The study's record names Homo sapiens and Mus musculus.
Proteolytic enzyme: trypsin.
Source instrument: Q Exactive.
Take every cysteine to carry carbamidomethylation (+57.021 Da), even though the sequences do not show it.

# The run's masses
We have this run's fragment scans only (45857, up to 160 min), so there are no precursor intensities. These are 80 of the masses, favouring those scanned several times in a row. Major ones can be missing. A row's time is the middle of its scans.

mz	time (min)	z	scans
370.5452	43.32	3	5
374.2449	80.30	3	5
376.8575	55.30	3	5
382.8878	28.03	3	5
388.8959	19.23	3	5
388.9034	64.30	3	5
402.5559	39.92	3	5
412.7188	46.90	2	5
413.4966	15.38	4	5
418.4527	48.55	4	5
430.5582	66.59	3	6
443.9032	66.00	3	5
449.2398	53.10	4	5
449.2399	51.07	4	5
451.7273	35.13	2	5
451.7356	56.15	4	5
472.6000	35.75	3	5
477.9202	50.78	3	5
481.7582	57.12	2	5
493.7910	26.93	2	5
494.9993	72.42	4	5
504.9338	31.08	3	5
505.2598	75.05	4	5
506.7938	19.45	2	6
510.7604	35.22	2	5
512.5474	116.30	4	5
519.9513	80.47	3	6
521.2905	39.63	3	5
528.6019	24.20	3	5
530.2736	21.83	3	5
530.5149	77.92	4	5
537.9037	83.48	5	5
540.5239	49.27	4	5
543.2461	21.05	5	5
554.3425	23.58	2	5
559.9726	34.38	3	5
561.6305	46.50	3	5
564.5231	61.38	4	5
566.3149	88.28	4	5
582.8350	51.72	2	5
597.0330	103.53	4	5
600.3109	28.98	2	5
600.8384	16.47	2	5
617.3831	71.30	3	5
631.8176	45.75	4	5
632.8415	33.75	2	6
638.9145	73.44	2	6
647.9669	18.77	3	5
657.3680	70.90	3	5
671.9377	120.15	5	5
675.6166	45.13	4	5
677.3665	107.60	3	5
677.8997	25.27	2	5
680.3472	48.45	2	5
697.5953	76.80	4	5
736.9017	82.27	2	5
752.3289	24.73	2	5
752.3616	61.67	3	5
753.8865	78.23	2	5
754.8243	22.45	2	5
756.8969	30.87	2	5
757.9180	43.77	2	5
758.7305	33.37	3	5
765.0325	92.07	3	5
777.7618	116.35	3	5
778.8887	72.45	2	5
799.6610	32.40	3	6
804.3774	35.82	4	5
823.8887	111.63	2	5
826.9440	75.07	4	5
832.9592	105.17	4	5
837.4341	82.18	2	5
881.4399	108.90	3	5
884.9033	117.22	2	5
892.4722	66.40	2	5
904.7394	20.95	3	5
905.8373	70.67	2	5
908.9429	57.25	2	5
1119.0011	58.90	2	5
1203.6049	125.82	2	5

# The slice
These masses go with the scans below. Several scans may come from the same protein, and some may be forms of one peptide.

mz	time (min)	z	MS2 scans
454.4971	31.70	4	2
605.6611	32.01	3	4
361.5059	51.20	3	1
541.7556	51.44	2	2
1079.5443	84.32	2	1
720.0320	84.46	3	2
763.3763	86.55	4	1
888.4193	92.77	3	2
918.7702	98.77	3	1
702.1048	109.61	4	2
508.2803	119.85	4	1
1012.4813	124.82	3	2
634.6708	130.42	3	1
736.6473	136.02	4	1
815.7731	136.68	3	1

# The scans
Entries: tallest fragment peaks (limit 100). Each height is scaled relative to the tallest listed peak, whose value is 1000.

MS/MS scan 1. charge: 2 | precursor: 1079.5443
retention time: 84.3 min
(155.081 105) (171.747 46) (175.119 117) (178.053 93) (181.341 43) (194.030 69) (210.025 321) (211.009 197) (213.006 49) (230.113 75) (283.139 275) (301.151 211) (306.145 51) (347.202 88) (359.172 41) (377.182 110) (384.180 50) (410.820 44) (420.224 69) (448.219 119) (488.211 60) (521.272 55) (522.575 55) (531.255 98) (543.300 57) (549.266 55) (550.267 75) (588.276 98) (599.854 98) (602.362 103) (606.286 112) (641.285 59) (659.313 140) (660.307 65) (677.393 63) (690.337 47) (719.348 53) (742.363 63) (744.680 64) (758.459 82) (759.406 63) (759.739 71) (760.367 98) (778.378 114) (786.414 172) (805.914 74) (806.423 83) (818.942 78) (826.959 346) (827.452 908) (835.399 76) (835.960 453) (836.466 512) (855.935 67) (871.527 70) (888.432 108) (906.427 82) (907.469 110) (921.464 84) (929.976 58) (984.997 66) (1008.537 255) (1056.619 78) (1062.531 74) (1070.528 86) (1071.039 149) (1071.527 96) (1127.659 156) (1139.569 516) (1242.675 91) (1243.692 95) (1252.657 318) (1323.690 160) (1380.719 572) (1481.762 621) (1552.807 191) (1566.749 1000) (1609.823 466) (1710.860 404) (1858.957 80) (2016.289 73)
Fragment matches:
y1 +R	175.119
y3 +TA	347.202
y6 +TTK	677.393
y7 +E	806.423
y8 +T	907.469
y9 +T	1008.537
y10 +M	1139.569
y11 +I	1252.657
y12 +A	1323.690
y13 +G	1380.719
y14 +T	1481.762
y15 +A	1552.807
y16 +G	1609.823
y17 +T	1710.860
y17++	855.935
b3 +ATQ	301.151
b4 +F	448.219
b5 +T	549.266
b6 +G	606.286
b8 +AT	778.378
b9 +G	835.399
b10 +A	906.427
y19-NH3++	984.997
b2-H2O	155.081
b3-H2O	283.139
b5-H2O	531.255
b6-H2O	588.276
b7-H2O	659.313
b7-NH3	660.307
b8-H2O	760.367
b10-H2O	888.432
a4	420.224
a5	521.272
parent-H2O++	1070.528
parent-NH3++	1071.039
int TQ	230.113
int FTG	306.145
int TQF-H2O	359.172
int TQF	377.182
Possible peptides:
1. ATQFTGATGAIMTTETTKTAR (almost certain, 99%)
From: Desmoglein-2 (DSG2, Q14126)

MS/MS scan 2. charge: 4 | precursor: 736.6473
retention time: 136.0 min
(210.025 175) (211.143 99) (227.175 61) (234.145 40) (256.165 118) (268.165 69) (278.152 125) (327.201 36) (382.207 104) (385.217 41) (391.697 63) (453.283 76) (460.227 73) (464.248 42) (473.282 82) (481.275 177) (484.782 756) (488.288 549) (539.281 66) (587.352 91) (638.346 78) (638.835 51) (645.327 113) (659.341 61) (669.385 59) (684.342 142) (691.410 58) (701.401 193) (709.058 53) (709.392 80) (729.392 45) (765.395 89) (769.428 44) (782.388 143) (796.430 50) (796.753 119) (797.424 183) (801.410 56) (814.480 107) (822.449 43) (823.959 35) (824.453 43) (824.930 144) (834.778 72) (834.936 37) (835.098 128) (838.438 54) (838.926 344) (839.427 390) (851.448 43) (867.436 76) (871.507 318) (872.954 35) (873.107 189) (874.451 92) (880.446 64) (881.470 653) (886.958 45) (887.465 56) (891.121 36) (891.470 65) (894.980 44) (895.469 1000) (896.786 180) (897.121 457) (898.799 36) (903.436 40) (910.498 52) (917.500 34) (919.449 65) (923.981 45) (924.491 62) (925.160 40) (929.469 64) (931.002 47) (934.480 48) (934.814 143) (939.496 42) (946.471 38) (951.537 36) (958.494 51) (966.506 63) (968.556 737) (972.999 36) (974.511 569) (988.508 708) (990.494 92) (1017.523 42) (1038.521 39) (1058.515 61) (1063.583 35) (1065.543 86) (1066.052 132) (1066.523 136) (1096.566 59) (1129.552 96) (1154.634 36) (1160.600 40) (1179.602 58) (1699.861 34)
Fragment matches:
y2 +MK	278.152
y4 +PL	488.288
y5 +V	587.352
y6 +N	701.401
y7 +L	814.480
y8 +G	871.507
y9 +P	968.556
y9++	484.782
y10 +W	1154.634
y16++	924.491
y18++ +GE	1017.523
b6	684.342
b7 +I	797.424
b8 +I	910.498
b10 +GE	1096.566
b14++	765.395
b15++ +F	838.926
b16++ +L	895.469
b17++ +W	988.508
b17+++	659.341
b19++ +PG	1065.543
y9-NH3	951.537
y15-NH3++	887.465
b16-NH3++	886.958
a7	769.428
int PL	211.143
int II	227.175
int PGL	268.165
int LNV	327.201
int PGLN	382.207
int PGLNV	481.275
b15++ iso1	839.427
b19++ iso1	1066.052
Possible peptides:
1. DLNRGQIIGEGRYGFLWPGLNVPLMK (almost certain, 99%)
From: Small ribosomal subunit protein uS5m (MRPS5, P82675)

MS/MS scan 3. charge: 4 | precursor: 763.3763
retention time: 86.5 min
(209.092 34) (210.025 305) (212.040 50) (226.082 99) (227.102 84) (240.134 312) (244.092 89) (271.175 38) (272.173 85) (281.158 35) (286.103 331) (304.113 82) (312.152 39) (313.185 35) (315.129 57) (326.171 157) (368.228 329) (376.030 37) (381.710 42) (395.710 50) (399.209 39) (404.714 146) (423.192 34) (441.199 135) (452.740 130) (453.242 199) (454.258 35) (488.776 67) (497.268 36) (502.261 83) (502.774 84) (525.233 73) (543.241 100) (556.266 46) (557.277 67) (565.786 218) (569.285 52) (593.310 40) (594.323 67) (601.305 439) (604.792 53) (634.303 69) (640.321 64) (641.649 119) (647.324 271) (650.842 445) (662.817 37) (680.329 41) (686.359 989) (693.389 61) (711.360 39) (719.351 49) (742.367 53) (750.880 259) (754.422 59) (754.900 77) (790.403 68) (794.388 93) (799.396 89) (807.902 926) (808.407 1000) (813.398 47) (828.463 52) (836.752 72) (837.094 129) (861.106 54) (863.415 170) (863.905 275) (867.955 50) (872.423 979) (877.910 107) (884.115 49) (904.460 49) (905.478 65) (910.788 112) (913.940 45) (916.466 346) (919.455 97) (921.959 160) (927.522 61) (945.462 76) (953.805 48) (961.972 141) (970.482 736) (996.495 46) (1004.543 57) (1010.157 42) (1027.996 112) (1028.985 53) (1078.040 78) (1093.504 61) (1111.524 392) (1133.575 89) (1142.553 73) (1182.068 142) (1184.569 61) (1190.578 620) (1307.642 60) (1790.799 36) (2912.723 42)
Fragment matches:
y2 +PR	272.173
y7++	452.740
y9++ +PE	565.786
y10++ +A	601.305
y11++ +V	650.842
y12++ +A	686.359
y13++ +E	750.880
y14++ +N	807.902
y15++ +E	872.423
y16++ +V	921.959
y17++ +P	970.482
y17+++	647.324
y18++ +D	1027.996
y21++ +PEV	1190.578
y22+++ +K	836.752
y24+++ +AA	884.115
y25+++ +P	916.466
b3 +SSE	304.113
b6 +PAA	543.241
b10	996.495
b11 +D	1111.524
b11++	556.266
b12++ +P	604.792
b13 +V	1307.642
y9-NH3++	557.277
y10-NH3	1184.569
y13-NH3++	742.367
y15-H2O++	863.415
y15-NH3++	863.905
y17-NH3++	961.972
y21-NH3++	1182.068
b3-H2O	286.103
b6-H2O	525.233
int EP-H2O	209.092
int EN-H2O	226.082
int EP	227.102
int PAA	240.134
int EN	244.092
int AAK	271.175
int VDP	312.152
int NEA	315.129
int PEV	326.171
int PAAK	368.228
int PEVD	441.199
int PAAKPE	594.323
y14++ iso1	808.407
y22+++ iso1	837.094
Possible peptides:
1. SSEPAAKPEVDPVENEAVAPEFTNRNPR (almost certain, 99%)
From: Large ribosomal subunit protein uL18m (MRPL18, Q9H0U6)

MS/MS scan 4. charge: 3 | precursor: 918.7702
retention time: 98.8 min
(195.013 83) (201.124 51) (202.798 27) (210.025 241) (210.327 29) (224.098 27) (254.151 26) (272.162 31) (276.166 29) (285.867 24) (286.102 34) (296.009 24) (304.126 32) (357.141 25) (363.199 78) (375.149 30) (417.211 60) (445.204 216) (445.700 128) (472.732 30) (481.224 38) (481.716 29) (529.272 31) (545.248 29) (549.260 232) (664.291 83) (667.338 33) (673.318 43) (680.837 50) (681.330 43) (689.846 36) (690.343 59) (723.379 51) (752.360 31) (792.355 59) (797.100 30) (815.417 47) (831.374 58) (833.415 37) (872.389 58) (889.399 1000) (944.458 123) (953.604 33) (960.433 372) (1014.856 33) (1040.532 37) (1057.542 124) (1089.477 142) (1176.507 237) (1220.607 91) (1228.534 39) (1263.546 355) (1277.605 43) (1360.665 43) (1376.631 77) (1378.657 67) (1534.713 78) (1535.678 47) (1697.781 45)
Fragment matches:
y2 +TR	276.166
y3 +S	363.199
y5 +GE	549.260
y6 +D	664.291
y7 +Q	792.355
y8 +P	889.399
y8++	445.204
y9 +A	960.433
y10 +E	1089.477
y11 +S	1176.507
y12 +S	1263.546
y13 +L	1376.631
y15 +GT	1534.713
y16 +Y	1697.781
b5	545.248
b6 +Q	673.318
b8 +SA	831.374
b9 +L	944.458
b9++	472.732
b10 +L	1057.542
b10++	529.272
b11 +Y	1220.607
b13 +GT	1378.657
b13++	689.846
b16++ +LSS	833.415
y8-NH3	872.389
b10-NH3	1040.532
b13-H2O	1360.665
b13-H2O++	680.837
b13-NH3++	681.330
int LS	201.124
int SAL-H2O	254.151
int SAL	272.162
int SSEA	375.149
b13++ iso1	690.343
Possible peptides:
1. MGKNNQSALLYGTLSSEAPQDGESTR (almost certain, 99%)
From: Complex I intermediate-associated protein 30, mitochondrial (NDUFAF1, Q9Y375)

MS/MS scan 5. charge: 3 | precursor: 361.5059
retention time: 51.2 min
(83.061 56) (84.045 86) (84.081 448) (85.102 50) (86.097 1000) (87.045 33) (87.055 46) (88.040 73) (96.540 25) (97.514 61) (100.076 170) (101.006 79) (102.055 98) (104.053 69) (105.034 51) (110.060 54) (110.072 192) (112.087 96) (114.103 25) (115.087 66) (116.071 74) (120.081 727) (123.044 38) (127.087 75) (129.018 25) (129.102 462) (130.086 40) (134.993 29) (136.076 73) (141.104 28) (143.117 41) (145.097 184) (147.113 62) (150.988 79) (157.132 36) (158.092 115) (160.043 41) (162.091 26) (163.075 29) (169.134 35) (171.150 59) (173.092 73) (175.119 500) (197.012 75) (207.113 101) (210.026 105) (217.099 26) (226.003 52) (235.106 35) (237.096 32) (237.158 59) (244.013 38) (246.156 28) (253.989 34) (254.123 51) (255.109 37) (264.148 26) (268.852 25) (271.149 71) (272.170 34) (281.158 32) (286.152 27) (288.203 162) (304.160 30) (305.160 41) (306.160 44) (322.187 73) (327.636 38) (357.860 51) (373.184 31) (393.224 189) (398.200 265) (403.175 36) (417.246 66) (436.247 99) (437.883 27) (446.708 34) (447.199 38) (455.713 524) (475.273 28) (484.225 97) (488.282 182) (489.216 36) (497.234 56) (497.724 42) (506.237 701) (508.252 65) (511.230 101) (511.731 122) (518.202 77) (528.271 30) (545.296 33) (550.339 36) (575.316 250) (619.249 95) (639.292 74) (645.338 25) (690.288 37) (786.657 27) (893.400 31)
Fragment matches:
y1 +R	175.119
y2 +F	322.187
y3 +A	393.224
y4 +D	508.252
y5 +M	639.292
y6++ +R	398.200
y7++ +D	455.713
y8++ +T	506.237
b2 +AT	173.092
b6	690.288
y1-NH3	158.092
y2-NH3	305.160
y7-NH3	893.400
y7-H2O++	446.708
y7-NH3++	447.199
y8-H2O++	497.234
y8-NH3++	497.724
a2	145.097
int TDR	373.184
int DRM	403.175
int DRMD	518.202
imm(D)	88.040
imm(M)	104.053
imm(R-NH3)	112.087
imm(F)	120.081
Possible peptides:
1. ATDRMDAFR (almost certain, 99%)
From: Small ribosomal subunit protein uS5m (MRPS5, P82675)

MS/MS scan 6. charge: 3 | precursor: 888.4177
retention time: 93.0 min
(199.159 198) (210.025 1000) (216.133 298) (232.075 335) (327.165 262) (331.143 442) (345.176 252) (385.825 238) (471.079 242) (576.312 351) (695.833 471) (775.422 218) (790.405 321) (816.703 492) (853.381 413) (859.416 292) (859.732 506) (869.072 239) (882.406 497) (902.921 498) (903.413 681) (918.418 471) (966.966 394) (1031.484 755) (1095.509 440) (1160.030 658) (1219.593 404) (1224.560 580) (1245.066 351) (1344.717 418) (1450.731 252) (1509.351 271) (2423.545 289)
Fragment matches:
y10++	695.833
y13++ +EAD	853.381
y14++ +V	902.921
y15++ +K	966.966
y16++ +E	1031.484
y17++ +Q	1095.509
y18++ +E	1160.030
y19++ +E	1224.560
y19+++	816.703
b2 +SK	216.133
b3 +E	345.176
b7	859.416
b20++	1245.066
b3-H2O	327.165
parent-H2O+++	882.406
Possible peptides:
1. SKEEQEKVEADMIQQREEWDR (highly likely, 90%)
From: Small ribosomal subunit protein uS5m (MRPS5, P82675)

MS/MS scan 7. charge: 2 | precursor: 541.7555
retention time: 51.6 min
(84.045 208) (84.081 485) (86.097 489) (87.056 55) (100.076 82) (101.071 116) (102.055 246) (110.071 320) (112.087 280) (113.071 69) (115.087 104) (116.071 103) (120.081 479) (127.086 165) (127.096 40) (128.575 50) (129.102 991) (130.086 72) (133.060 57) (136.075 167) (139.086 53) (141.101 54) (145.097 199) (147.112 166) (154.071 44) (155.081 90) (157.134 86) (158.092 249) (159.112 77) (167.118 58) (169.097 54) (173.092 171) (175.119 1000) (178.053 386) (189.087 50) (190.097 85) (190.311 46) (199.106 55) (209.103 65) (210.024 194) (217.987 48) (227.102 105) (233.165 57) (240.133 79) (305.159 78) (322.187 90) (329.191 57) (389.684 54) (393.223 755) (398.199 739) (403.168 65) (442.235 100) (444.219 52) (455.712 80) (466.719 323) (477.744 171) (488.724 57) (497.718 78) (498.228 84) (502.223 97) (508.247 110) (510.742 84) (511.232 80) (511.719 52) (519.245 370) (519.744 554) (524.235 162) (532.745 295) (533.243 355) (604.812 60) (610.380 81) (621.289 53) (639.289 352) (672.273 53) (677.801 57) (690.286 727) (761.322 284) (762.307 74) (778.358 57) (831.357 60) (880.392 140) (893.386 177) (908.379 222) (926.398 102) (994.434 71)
The same neutral mass as scan 5, in a different charge state and at about the same time. The peaks in common include that scan's b6, y1, y2, y3, y4, y5, y6++ and y7++.
Fragment matches:
y1 +R	175.119
y2 +F	322.187
y3 +A	393.223
y4 +D	508.247
y5 +M	639.289
y6++ +R	398.199
y7++ +D	455.712
b2 +AT	173.092
b4 +DR	444.219
b6 +MD	690.286
b7 +A	761.322
y1-NH3	158.092
y2-NH3	305.159
y6-NH3	778.358
y6-NH3++	389.684
y7-NH3	893.386
y8-NH3	994.434
y8-NH3++	497.718
b2-H2O	155.081
b6-H2O	672.273
a2	145.097
parent-H2O++	532.745
parent-NH3++	533.243
imm(R-NH3)	112.087
imm(F)	120.081
Possible peptides:
1. ATDRMDAFR (almost certain, 99%)
From: Small ribosomal subunit protein uS5m (MRPS5, P82675)

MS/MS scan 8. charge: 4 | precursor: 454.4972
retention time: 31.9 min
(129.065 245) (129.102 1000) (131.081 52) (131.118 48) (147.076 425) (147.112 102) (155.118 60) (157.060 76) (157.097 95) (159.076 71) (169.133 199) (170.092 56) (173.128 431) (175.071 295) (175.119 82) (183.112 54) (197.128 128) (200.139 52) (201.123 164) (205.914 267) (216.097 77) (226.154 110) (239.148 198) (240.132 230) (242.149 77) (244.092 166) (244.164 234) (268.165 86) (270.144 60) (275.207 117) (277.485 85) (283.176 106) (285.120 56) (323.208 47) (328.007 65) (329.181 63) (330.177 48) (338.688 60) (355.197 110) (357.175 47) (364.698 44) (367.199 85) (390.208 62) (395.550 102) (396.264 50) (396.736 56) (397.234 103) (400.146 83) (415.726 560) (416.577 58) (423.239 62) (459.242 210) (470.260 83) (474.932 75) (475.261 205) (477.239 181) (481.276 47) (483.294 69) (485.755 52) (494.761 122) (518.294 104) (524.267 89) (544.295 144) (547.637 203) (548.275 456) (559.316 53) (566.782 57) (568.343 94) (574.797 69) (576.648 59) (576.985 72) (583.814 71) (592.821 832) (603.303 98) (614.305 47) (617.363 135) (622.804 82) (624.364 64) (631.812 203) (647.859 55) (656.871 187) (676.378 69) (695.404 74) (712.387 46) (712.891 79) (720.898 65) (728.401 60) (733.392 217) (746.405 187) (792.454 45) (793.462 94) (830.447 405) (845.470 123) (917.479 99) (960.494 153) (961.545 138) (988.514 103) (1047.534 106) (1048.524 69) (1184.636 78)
Fragment matches:
y1 +R	175.119
y3 +SQ	390.208
y4 +S	477.239
y5 +A	548.275
y6 +K	676.378
y6++	338.688
y7 +G	733.392
y7++	367.199
y8 +P	830.447
y8++	415.726
y8+++	277.485
y9 +S	917.479
y9++	459.242
y10 +A	988.514
y10++	494.761
y10+++	330.177
y11++ +V	544.295
y12 +P	1184.636
y12++	592.821
y12+++	395.550
y13++ +K	656.871
y14++ +Q	720.898
y16+++ +SL	547.637
y17+++ +S	576.648
b2 +SS	175.071
b7	728.401
b7++	364.698
b13+++	423.239
y10-H2O++	485.755
y12-H2O++	583.814
y13-H2O++	647.859
y14-NH3++	712.387
b2-H2O	157.060
b3-H2O	244.092
b4-H2O	357.175
b6-NH3	614.305
a2	147.076
int AS-CO	131.081
int AS	159.076
int PV-CO	169.133
int SL-CO	173.128
int SL-H2O	183.112
int PV	197.128
int KA	200.139
int SL	201.123
int SQ	216.097
int KP	226.154
int LQ	242.149
int PVA	268.165
int PGK	283.176
int SLQ	329.181
int PVAS	355.197
y17+++ iso1	576.985
y14-NH3++ iso1	712.891
Possible peptides:
1. SSSLQKPVASPGKASSQR (almost certain, 99%)
From: Complex I intermediate-associated protein 30, mitochondrial (NDUFAF1, Q9Y375)

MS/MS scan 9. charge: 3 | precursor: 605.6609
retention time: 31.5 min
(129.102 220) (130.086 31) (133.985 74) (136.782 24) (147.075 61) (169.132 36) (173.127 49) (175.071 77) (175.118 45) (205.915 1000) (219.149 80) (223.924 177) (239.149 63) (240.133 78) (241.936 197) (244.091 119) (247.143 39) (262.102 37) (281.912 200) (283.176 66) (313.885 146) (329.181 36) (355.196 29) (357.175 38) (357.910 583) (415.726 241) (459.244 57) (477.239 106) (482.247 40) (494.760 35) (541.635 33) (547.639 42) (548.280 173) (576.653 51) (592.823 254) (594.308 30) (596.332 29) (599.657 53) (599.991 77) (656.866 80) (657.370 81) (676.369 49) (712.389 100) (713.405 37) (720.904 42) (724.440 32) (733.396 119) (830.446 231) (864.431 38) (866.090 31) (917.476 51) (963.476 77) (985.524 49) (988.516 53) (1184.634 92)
The same neutral mass as scan 8, in a different charge state and at about the same time. Recurring here: that scan's y10, y10++, y12, y12++, y13++, y14++, y16+++ and y17+++.
Fragment matches:
y1 +R	175.118
y4 +SSQ	477.239
y5 +A	548.280
y6 +K	676.369
y7 +G	733.396
y8 +P	830.446
y8++	415.726
y9 +S	917.476
y9++	459.244
y10 +A	988.516
y10++	494.760
y12 +PV	1184.634
y12++	592.823
y13++ +K	656.866
y14++ +Q	720.904
y16+++ +SL	547.639
y17+++ +S	576.653
b2 +SS	175.071
b3 +S	262.102
b10	985.524
y14-NH3++	712.389
b3-H2O	244.091
b4-H2O	357.175
a2	147.075
parent-H2O+++	599.657
parent-NH3+++	599.991
int PGK	283.176
int SLQ	329.181
int PVAS	355.196
y13++ iso1	657.370
Possible peptides:
1. SSSLQKPVASPGKASSQR (almost certain, 99%)
From: Complex I intermediate-associated protein 30, mitochondrial (NDUFAF1, Q9Y375)

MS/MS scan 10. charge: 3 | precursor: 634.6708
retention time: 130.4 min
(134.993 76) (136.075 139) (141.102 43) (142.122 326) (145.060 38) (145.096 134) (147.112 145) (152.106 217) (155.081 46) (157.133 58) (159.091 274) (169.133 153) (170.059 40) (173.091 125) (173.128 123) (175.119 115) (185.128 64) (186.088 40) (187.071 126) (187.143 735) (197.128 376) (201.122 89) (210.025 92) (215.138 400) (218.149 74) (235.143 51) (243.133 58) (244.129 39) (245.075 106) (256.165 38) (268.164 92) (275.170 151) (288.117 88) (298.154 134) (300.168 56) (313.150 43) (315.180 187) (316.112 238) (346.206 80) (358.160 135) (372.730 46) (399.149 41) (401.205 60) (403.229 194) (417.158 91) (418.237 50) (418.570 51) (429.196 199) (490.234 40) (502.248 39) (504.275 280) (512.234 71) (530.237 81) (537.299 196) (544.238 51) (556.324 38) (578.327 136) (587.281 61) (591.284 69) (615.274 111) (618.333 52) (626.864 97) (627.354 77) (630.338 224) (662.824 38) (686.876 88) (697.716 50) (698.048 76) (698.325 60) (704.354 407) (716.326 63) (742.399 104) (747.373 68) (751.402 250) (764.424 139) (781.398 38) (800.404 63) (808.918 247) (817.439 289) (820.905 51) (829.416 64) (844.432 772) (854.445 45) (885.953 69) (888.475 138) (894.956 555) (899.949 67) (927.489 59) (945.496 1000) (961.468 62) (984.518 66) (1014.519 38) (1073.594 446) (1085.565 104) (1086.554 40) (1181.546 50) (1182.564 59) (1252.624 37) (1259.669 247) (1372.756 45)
Fragment matches:
y1 +K	147.112
y2 +A	218.149
y3 +G	275.170
y4 +A	346.206
y5 +G	403.229
y6 +T	504.275
y8 +AE	704.354
y9 +L	817.439
y10 +A	888.475
y11 +G	945.496
y12 +K	1073.594
y12++	537.299
y13 +W	1259.669
y13++	630.338
y14 +L	1372.756
y14++	686.876
y15++ +E	751.402
y16++ +D	808.918
y17++ +A	844.432
y18++ +T	894.956
b2 +LT	215.138
b4 +AD	401.205
b5 +E	530.237
b9	1014.519
b10 +A	1085.565
y2-NH3	201.122
y6-NH3++	244.129
y9-NH3	800.404
y11-H2O	927.489
y15-H2O++	742.399
y18-H2O++	885.953
b2-H2O	197.128
b3-H2O	268.164
b5-H2O	512.234
a2	187.143
a5	502.248
int TA-CO	145.096
int TA-H2O	155.081
int AL-CO	157.133
int TA	173.091
int AL	185.128
int GAG	186.088
int AD	187.071
int EL	243.133
int DE	245.075
int ALA	256.165
int TAD	288.117
int LW	300.168
int WK	315.180
int ADE	316.112
int DEL	358.160
int TADE	417.158
int ADEL	429.196
int DELW	544.238
imm(W)	159.091
Possible peptides:
1. LTADELWKGALAETGAGAK (almost certain, 99%)
From: Small ribosomal subunit protein uS5m (MRPS5, P82675)
Apparently also in the isolation window: SGVSLAALKKALAAAGYDVEKNNSR, 4+, precursor 634.10. Ions: b2 145.060, y1 175.119, y4 490.234, y5 618.333, y6 747.373, y8 961.468, y10 1181.546

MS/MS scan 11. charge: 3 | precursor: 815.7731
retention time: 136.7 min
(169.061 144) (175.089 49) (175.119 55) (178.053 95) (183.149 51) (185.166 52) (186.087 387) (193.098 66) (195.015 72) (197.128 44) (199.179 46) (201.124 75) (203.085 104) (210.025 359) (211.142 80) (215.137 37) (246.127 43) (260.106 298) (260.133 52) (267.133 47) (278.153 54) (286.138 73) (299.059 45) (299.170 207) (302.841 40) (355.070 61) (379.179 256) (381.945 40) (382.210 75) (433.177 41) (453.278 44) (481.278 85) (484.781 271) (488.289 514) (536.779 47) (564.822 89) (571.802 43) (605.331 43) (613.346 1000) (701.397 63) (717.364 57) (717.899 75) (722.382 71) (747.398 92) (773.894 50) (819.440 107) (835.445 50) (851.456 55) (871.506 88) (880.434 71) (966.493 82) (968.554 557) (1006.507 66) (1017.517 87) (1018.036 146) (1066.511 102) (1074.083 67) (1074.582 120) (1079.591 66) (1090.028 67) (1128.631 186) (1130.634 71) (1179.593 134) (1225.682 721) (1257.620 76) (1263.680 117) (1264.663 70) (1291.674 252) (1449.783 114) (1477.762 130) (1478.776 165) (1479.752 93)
Compared with scan 2, the neutral mass is about 498.26 Da lighter. Shared peaks include scan 2's y2, y4, y6, y8, y9, y9++ and y18++. Shifted by that mass: that scan's b7 to 299.170 (b3 here).
Fragment matches:
y2 +MK	278.153
y4 +PL	488.289
y6 +NV	701.397
y8 +GL	871.506
y9 +P	968.554
y9++	484.781
y18++	1017.517
y19++ +I	1074.083
y20++ +I	1130.634
b2 +GQ	186.087
b3 +I	299.170
b12	1291.674
b13 +W	1477.762
b2-NH3	169.061
a12	1263.680
int PGLN	382.210
int PGLNV	481.278
y19++ iso1	1074.582
b13 iso1	1478.776
Possible peptides:
1. GQIIGEGRYGFLWPGLNVPLMK (highly likely, 90%)
From: Small ribosomal subunit protein uS5m (MRPS5, P82675)

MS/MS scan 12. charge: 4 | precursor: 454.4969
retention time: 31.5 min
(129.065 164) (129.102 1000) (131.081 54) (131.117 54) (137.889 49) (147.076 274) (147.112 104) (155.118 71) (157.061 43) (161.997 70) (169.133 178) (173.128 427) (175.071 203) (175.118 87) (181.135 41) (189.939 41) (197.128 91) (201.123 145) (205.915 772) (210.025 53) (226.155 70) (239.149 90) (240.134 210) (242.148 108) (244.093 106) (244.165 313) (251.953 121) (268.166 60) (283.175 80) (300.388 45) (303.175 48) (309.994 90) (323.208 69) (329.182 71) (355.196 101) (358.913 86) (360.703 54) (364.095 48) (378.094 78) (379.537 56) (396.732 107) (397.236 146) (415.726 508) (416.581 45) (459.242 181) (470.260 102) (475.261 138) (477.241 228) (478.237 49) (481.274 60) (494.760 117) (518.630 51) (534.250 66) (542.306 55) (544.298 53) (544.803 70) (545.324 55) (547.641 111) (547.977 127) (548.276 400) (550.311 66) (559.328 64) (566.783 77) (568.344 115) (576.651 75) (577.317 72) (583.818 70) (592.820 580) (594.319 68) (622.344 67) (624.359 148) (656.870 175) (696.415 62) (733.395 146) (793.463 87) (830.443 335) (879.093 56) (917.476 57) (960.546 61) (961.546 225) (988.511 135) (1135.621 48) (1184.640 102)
The same precursor as scan 8 and at about the same time. Recurring here: scan 8's y10, y10++, y11++, y12, y12++, y13++, y16+++ and y17+++.
Fragment matches:
y1 +R	175.118
y2 +Q	303.175
y4 +SS	477.241
y5 +A	548.276
y7 +GK	733.395
y8 +P	830.443
y8++	415.726
y9 +S	917.476
y9++	459.242
y10 +A	988.511
y10++	494.760
y11++ +V	544.298
y12 +P	1184.640
y12++	592.820
y13++ +K	656.870
y15+++ +LQ	518.630
y16+++ +S	547.641
y17+++ +S	576.651
b2 +SS	175.071
y12-H2O++	583.818
b2-H2O	157.061
b3-H2O	244.093
a2	147.076
int PVA	268.166
int PGK	283.175
int SLQ	329.182
int PVAS	355.196
y11++ iso1	544.803
y16+++ iso1	547.977
Possible peptides:
1. SSSLQKPVASPGKASSQR (almost certain, 99%)
From: Complex I intermediate-associated protein 30, mitochondrial (NDUFAF1, Q9Y375)

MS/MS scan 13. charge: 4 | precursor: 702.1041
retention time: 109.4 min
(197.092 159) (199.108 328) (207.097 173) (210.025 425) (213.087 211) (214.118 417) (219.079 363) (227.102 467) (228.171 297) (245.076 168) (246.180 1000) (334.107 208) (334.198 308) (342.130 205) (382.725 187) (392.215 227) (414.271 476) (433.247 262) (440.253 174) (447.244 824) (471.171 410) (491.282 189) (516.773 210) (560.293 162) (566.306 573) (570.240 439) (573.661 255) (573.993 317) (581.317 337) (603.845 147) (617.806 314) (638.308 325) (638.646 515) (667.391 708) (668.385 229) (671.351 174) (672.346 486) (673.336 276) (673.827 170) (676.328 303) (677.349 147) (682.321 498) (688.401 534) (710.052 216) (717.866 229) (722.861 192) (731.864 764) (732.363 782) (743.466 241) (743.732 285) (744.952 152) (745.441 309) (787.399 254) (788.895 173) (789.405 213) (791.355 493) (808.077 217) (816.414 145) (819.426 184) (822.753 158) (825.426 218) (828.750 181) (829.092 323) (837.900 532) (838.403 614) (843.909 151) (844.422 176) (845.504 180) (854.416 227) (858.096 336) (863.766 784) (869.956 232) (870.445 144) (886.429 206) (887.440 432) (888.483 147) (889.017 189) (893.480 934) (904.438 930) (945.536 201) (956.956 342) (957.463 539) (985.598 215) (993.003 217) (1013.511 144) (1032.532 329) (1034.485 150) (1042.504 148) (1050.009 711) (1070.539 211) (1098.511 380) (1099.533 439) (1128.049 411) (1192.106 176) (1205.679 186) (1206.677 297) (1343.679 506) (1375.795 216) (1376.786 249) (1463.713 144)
Fragment matches:
y2 +VK	246.180
y5 +WED	676.328
y6 +D	791.355
y7 +L	904.438
y8 +K	1032.532
y8++	516.773
y9++ +V	566.306
y11 +PD	1343.679
y11++	672.346
y14++ +DEV	843.909
y16++ +PE	956.956
y16+++	638.308
b6	667.391
b6++	334.198
b7++ +P	382.725
b8 +E	893.480
b8++	447.244
b10++ +PE	560.293
b11++ +D	617.806
b12++ +E	682.321
b13++ +V	731.864
b15++ +PD	837.900
b16++ +V	887.440
y2-H2O	228.171
y7-H2O	886.429
b13-H2O++	722.861
int DPE	342.130
int PDVK	440.253
int EPED	471.171
int PEDEV	570.240
y16+++ iso1	638.646
b13++ iso1	732.363
b15++ iso1	838.403
y16++ iso1	957.463
Possible peptides:
1. GPLRKDPEPEDEVPDVKLDWEDVK (almost certain, 99%)
From: Small ribosomal subunit protein uS5m (MRPS5, P82675)

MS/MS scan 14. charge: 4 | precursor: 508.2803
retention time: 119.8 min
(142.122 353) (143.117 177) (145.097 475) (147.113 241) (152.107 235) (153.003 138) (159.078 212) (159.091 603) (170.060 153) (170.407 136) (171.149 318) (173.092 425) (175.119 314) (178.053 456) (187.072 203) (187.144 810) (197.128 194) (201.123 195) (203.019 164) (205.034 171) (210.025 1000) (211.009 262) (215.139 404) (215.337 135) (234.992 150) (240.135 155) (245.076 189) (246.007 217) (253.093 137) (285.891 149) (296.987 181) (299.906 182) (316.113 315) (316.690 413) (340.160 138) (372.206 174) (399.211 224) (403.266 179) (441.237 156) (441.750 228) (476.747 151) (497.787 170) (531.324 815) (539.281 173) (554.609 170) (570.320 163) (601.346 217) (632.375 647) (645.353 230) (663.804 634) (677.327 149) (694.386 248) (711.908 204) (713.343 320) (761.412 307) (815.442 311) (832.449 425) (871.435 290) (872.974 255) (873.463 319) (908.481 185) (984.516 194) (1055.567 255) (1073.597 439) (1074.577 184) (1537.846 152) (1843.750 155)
Relative to scan 10, this peptide measures about 128.10 Da heavier. The peaks in common include that scan's b2 and y1. Shifted by that mass: that scan's y3 to 403.266 (y4 here), y5 to 531.324 (y6 here), y6 to 632.375 (y7 here), y8 to 832.449 (y9 here), y11 to 1073.597 (y12 here).
Fragment matches:
y1 +K	147.113
y4 +GAK	403.266
y6 +GA	531.324
y7 +T	632.375
y7++	316.690
y8 +E	761.412
y9 +A	832.449
y12 +GAL	1073.597
y13++ +K	601.346
y14++ +W	694.386
y16++ +EL	815.442
y17++ +D	872.974
y18++ +A	908.481
b2 +LT	215.139
y8-H2O++	372.206
y12-H2O	1055.567
b2-H2O	197.128
a2	187.144
int ADE	316.113
imm(W)	159.091
Possible peptides:
1. LTADELWKGALAETGAGAKK (almost certain, 99%)
From: Small ribosomal subunit protein uS5m (MRPS5, P82675)

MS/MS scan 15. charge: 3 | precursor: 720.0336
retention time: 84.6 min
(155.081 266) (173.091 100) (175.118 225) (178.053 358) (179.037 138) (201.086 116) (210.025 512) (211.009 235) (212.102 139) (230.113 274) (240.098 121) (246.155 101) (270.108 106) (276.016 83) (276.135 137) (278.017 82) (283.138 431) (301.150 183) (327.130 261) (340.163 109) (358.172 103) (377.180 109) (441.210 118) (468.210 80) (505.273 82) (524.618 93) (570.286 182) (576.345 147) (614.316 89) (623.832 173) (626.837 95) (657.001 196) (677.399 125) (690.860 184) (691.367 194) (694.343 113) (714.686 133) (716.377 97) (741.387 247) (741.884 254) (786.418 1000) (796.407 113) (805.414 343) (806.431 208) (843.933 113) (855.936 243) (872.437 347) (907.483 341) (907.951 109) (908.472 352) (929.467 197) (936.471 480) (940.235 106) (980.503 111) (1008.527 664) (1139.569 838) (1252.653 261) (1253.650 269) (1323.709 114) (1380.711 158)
Same neutral mass as scan 1, at another charge and at about the same time. Shared peaks include scan 1's y6, y7, y8, y9, y10, y11, y13 and y17++.
Fragment matches:
y1 +R	175.118
y2 +A	246.155
y5 +TKT	576.345
y6 +T	677.399
y7 +E	806.431
y8 +T	907.483
y9 +T	1008.527
y10 +M	1139.569
y10++	570.286
y11 +I	1252.653
y11++	626.837
y13 +GA	1380.711
y13++	690.860
y14++ +T	741.387
y16++ +GA	805.414
y17++ +T	855.936
y18++ +F	929.467
b2 +AT	173.091
b3 +Q	301.150
y16-H2O++	796.407
b2-H2O	155.081
b3-H2O	283.138
int TQ-H2O	212.102
int TQ	230.113
int QF	276.135
int TQF	377.180
y13++ iso1	691.367
y14++ iso1	741.884
y11 iso1	1253.650
Possible peptides:
1. ATQFTGATGAIMTTETTKTAR (almost certain, 99%)
From: Desmoglein-2 (DSG2, Q14126)

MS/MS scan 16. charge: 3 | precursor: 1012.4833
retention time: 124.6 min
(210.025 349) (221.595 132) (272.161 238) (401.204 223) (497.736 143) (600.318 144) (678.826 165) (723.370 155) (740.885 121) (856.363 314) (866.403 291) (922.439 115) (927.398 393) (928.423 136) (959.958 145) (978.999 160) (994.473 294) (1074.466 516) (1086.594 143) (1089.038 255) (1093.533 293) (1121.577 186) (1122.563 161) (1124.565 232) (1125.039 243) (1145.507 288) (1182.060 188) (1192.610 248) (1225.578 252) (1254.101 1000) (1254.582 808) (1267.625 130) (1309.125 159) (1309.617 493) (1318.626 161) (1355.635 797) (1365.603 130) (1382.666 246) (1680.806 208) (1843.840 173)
Fragment matches: no ion series assigned
Possible peptides: unidentified

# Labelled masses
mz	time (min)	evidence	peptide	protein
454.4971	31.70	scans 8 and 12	SSSLQKPVASPGKASSQR	NDUFAF1
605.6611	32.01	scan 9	SSSLQKPVASPGKASSQR	NDUFAF1
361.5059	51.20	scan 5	ATDRMDAFR	MRPS5
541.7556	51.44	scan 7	ATDRMDAFR	MRPS5
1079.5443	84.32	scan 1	ATQFTGATGAIMTTETTKTAR	DSG2
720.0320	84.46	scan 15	ATQFTGATGAIMTTETTKTAR	DSG2
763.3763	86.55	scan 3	SSEPAAKPEVDPVENEAVAPEFTNRNPR	MRPL18
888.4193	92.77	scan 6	SKEEQEKVEADMIQQREEWDR	MRPS5
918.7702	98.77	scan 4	MGKNNQSALLYGTLSSEAPQDGESTR	NDUFAF1
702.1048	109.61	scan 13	GPLRKDPEPEDEVPDVKLDWEDVK	MRPS5
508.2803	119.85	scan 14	LTADELWKGALAETGAGAKK	MRPS5
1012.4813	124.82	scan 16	unassigned	-
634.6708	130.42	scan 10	LTADELWKGALAETGAGAK	MRPS5
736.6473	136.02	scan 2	DLNRGQIIGEGRYGFLWPGLNVPLMK	MRPS5
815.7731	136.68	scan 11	GQIIGEGRYGFLWPGLNVPLMK	MRPS5

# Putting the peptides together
- Scans 2, 5, 6, 7, 10, 11, 13 and 14: 7 peptides of Small ribosomal subunit protein uS5m (MRPS5, P82675). These scans cover residues 93-112, 125-150, 161-181, 261-269 and 389-412 of its 430 residues.
- Scans 4, 8, 9 and 12: 2 peptides of Complex I intermediate-associated protein 30, mitochondrial (NDUFAF1, Q9Y375). These scans cover residues 36-53 and 154-179 of its 327 residues.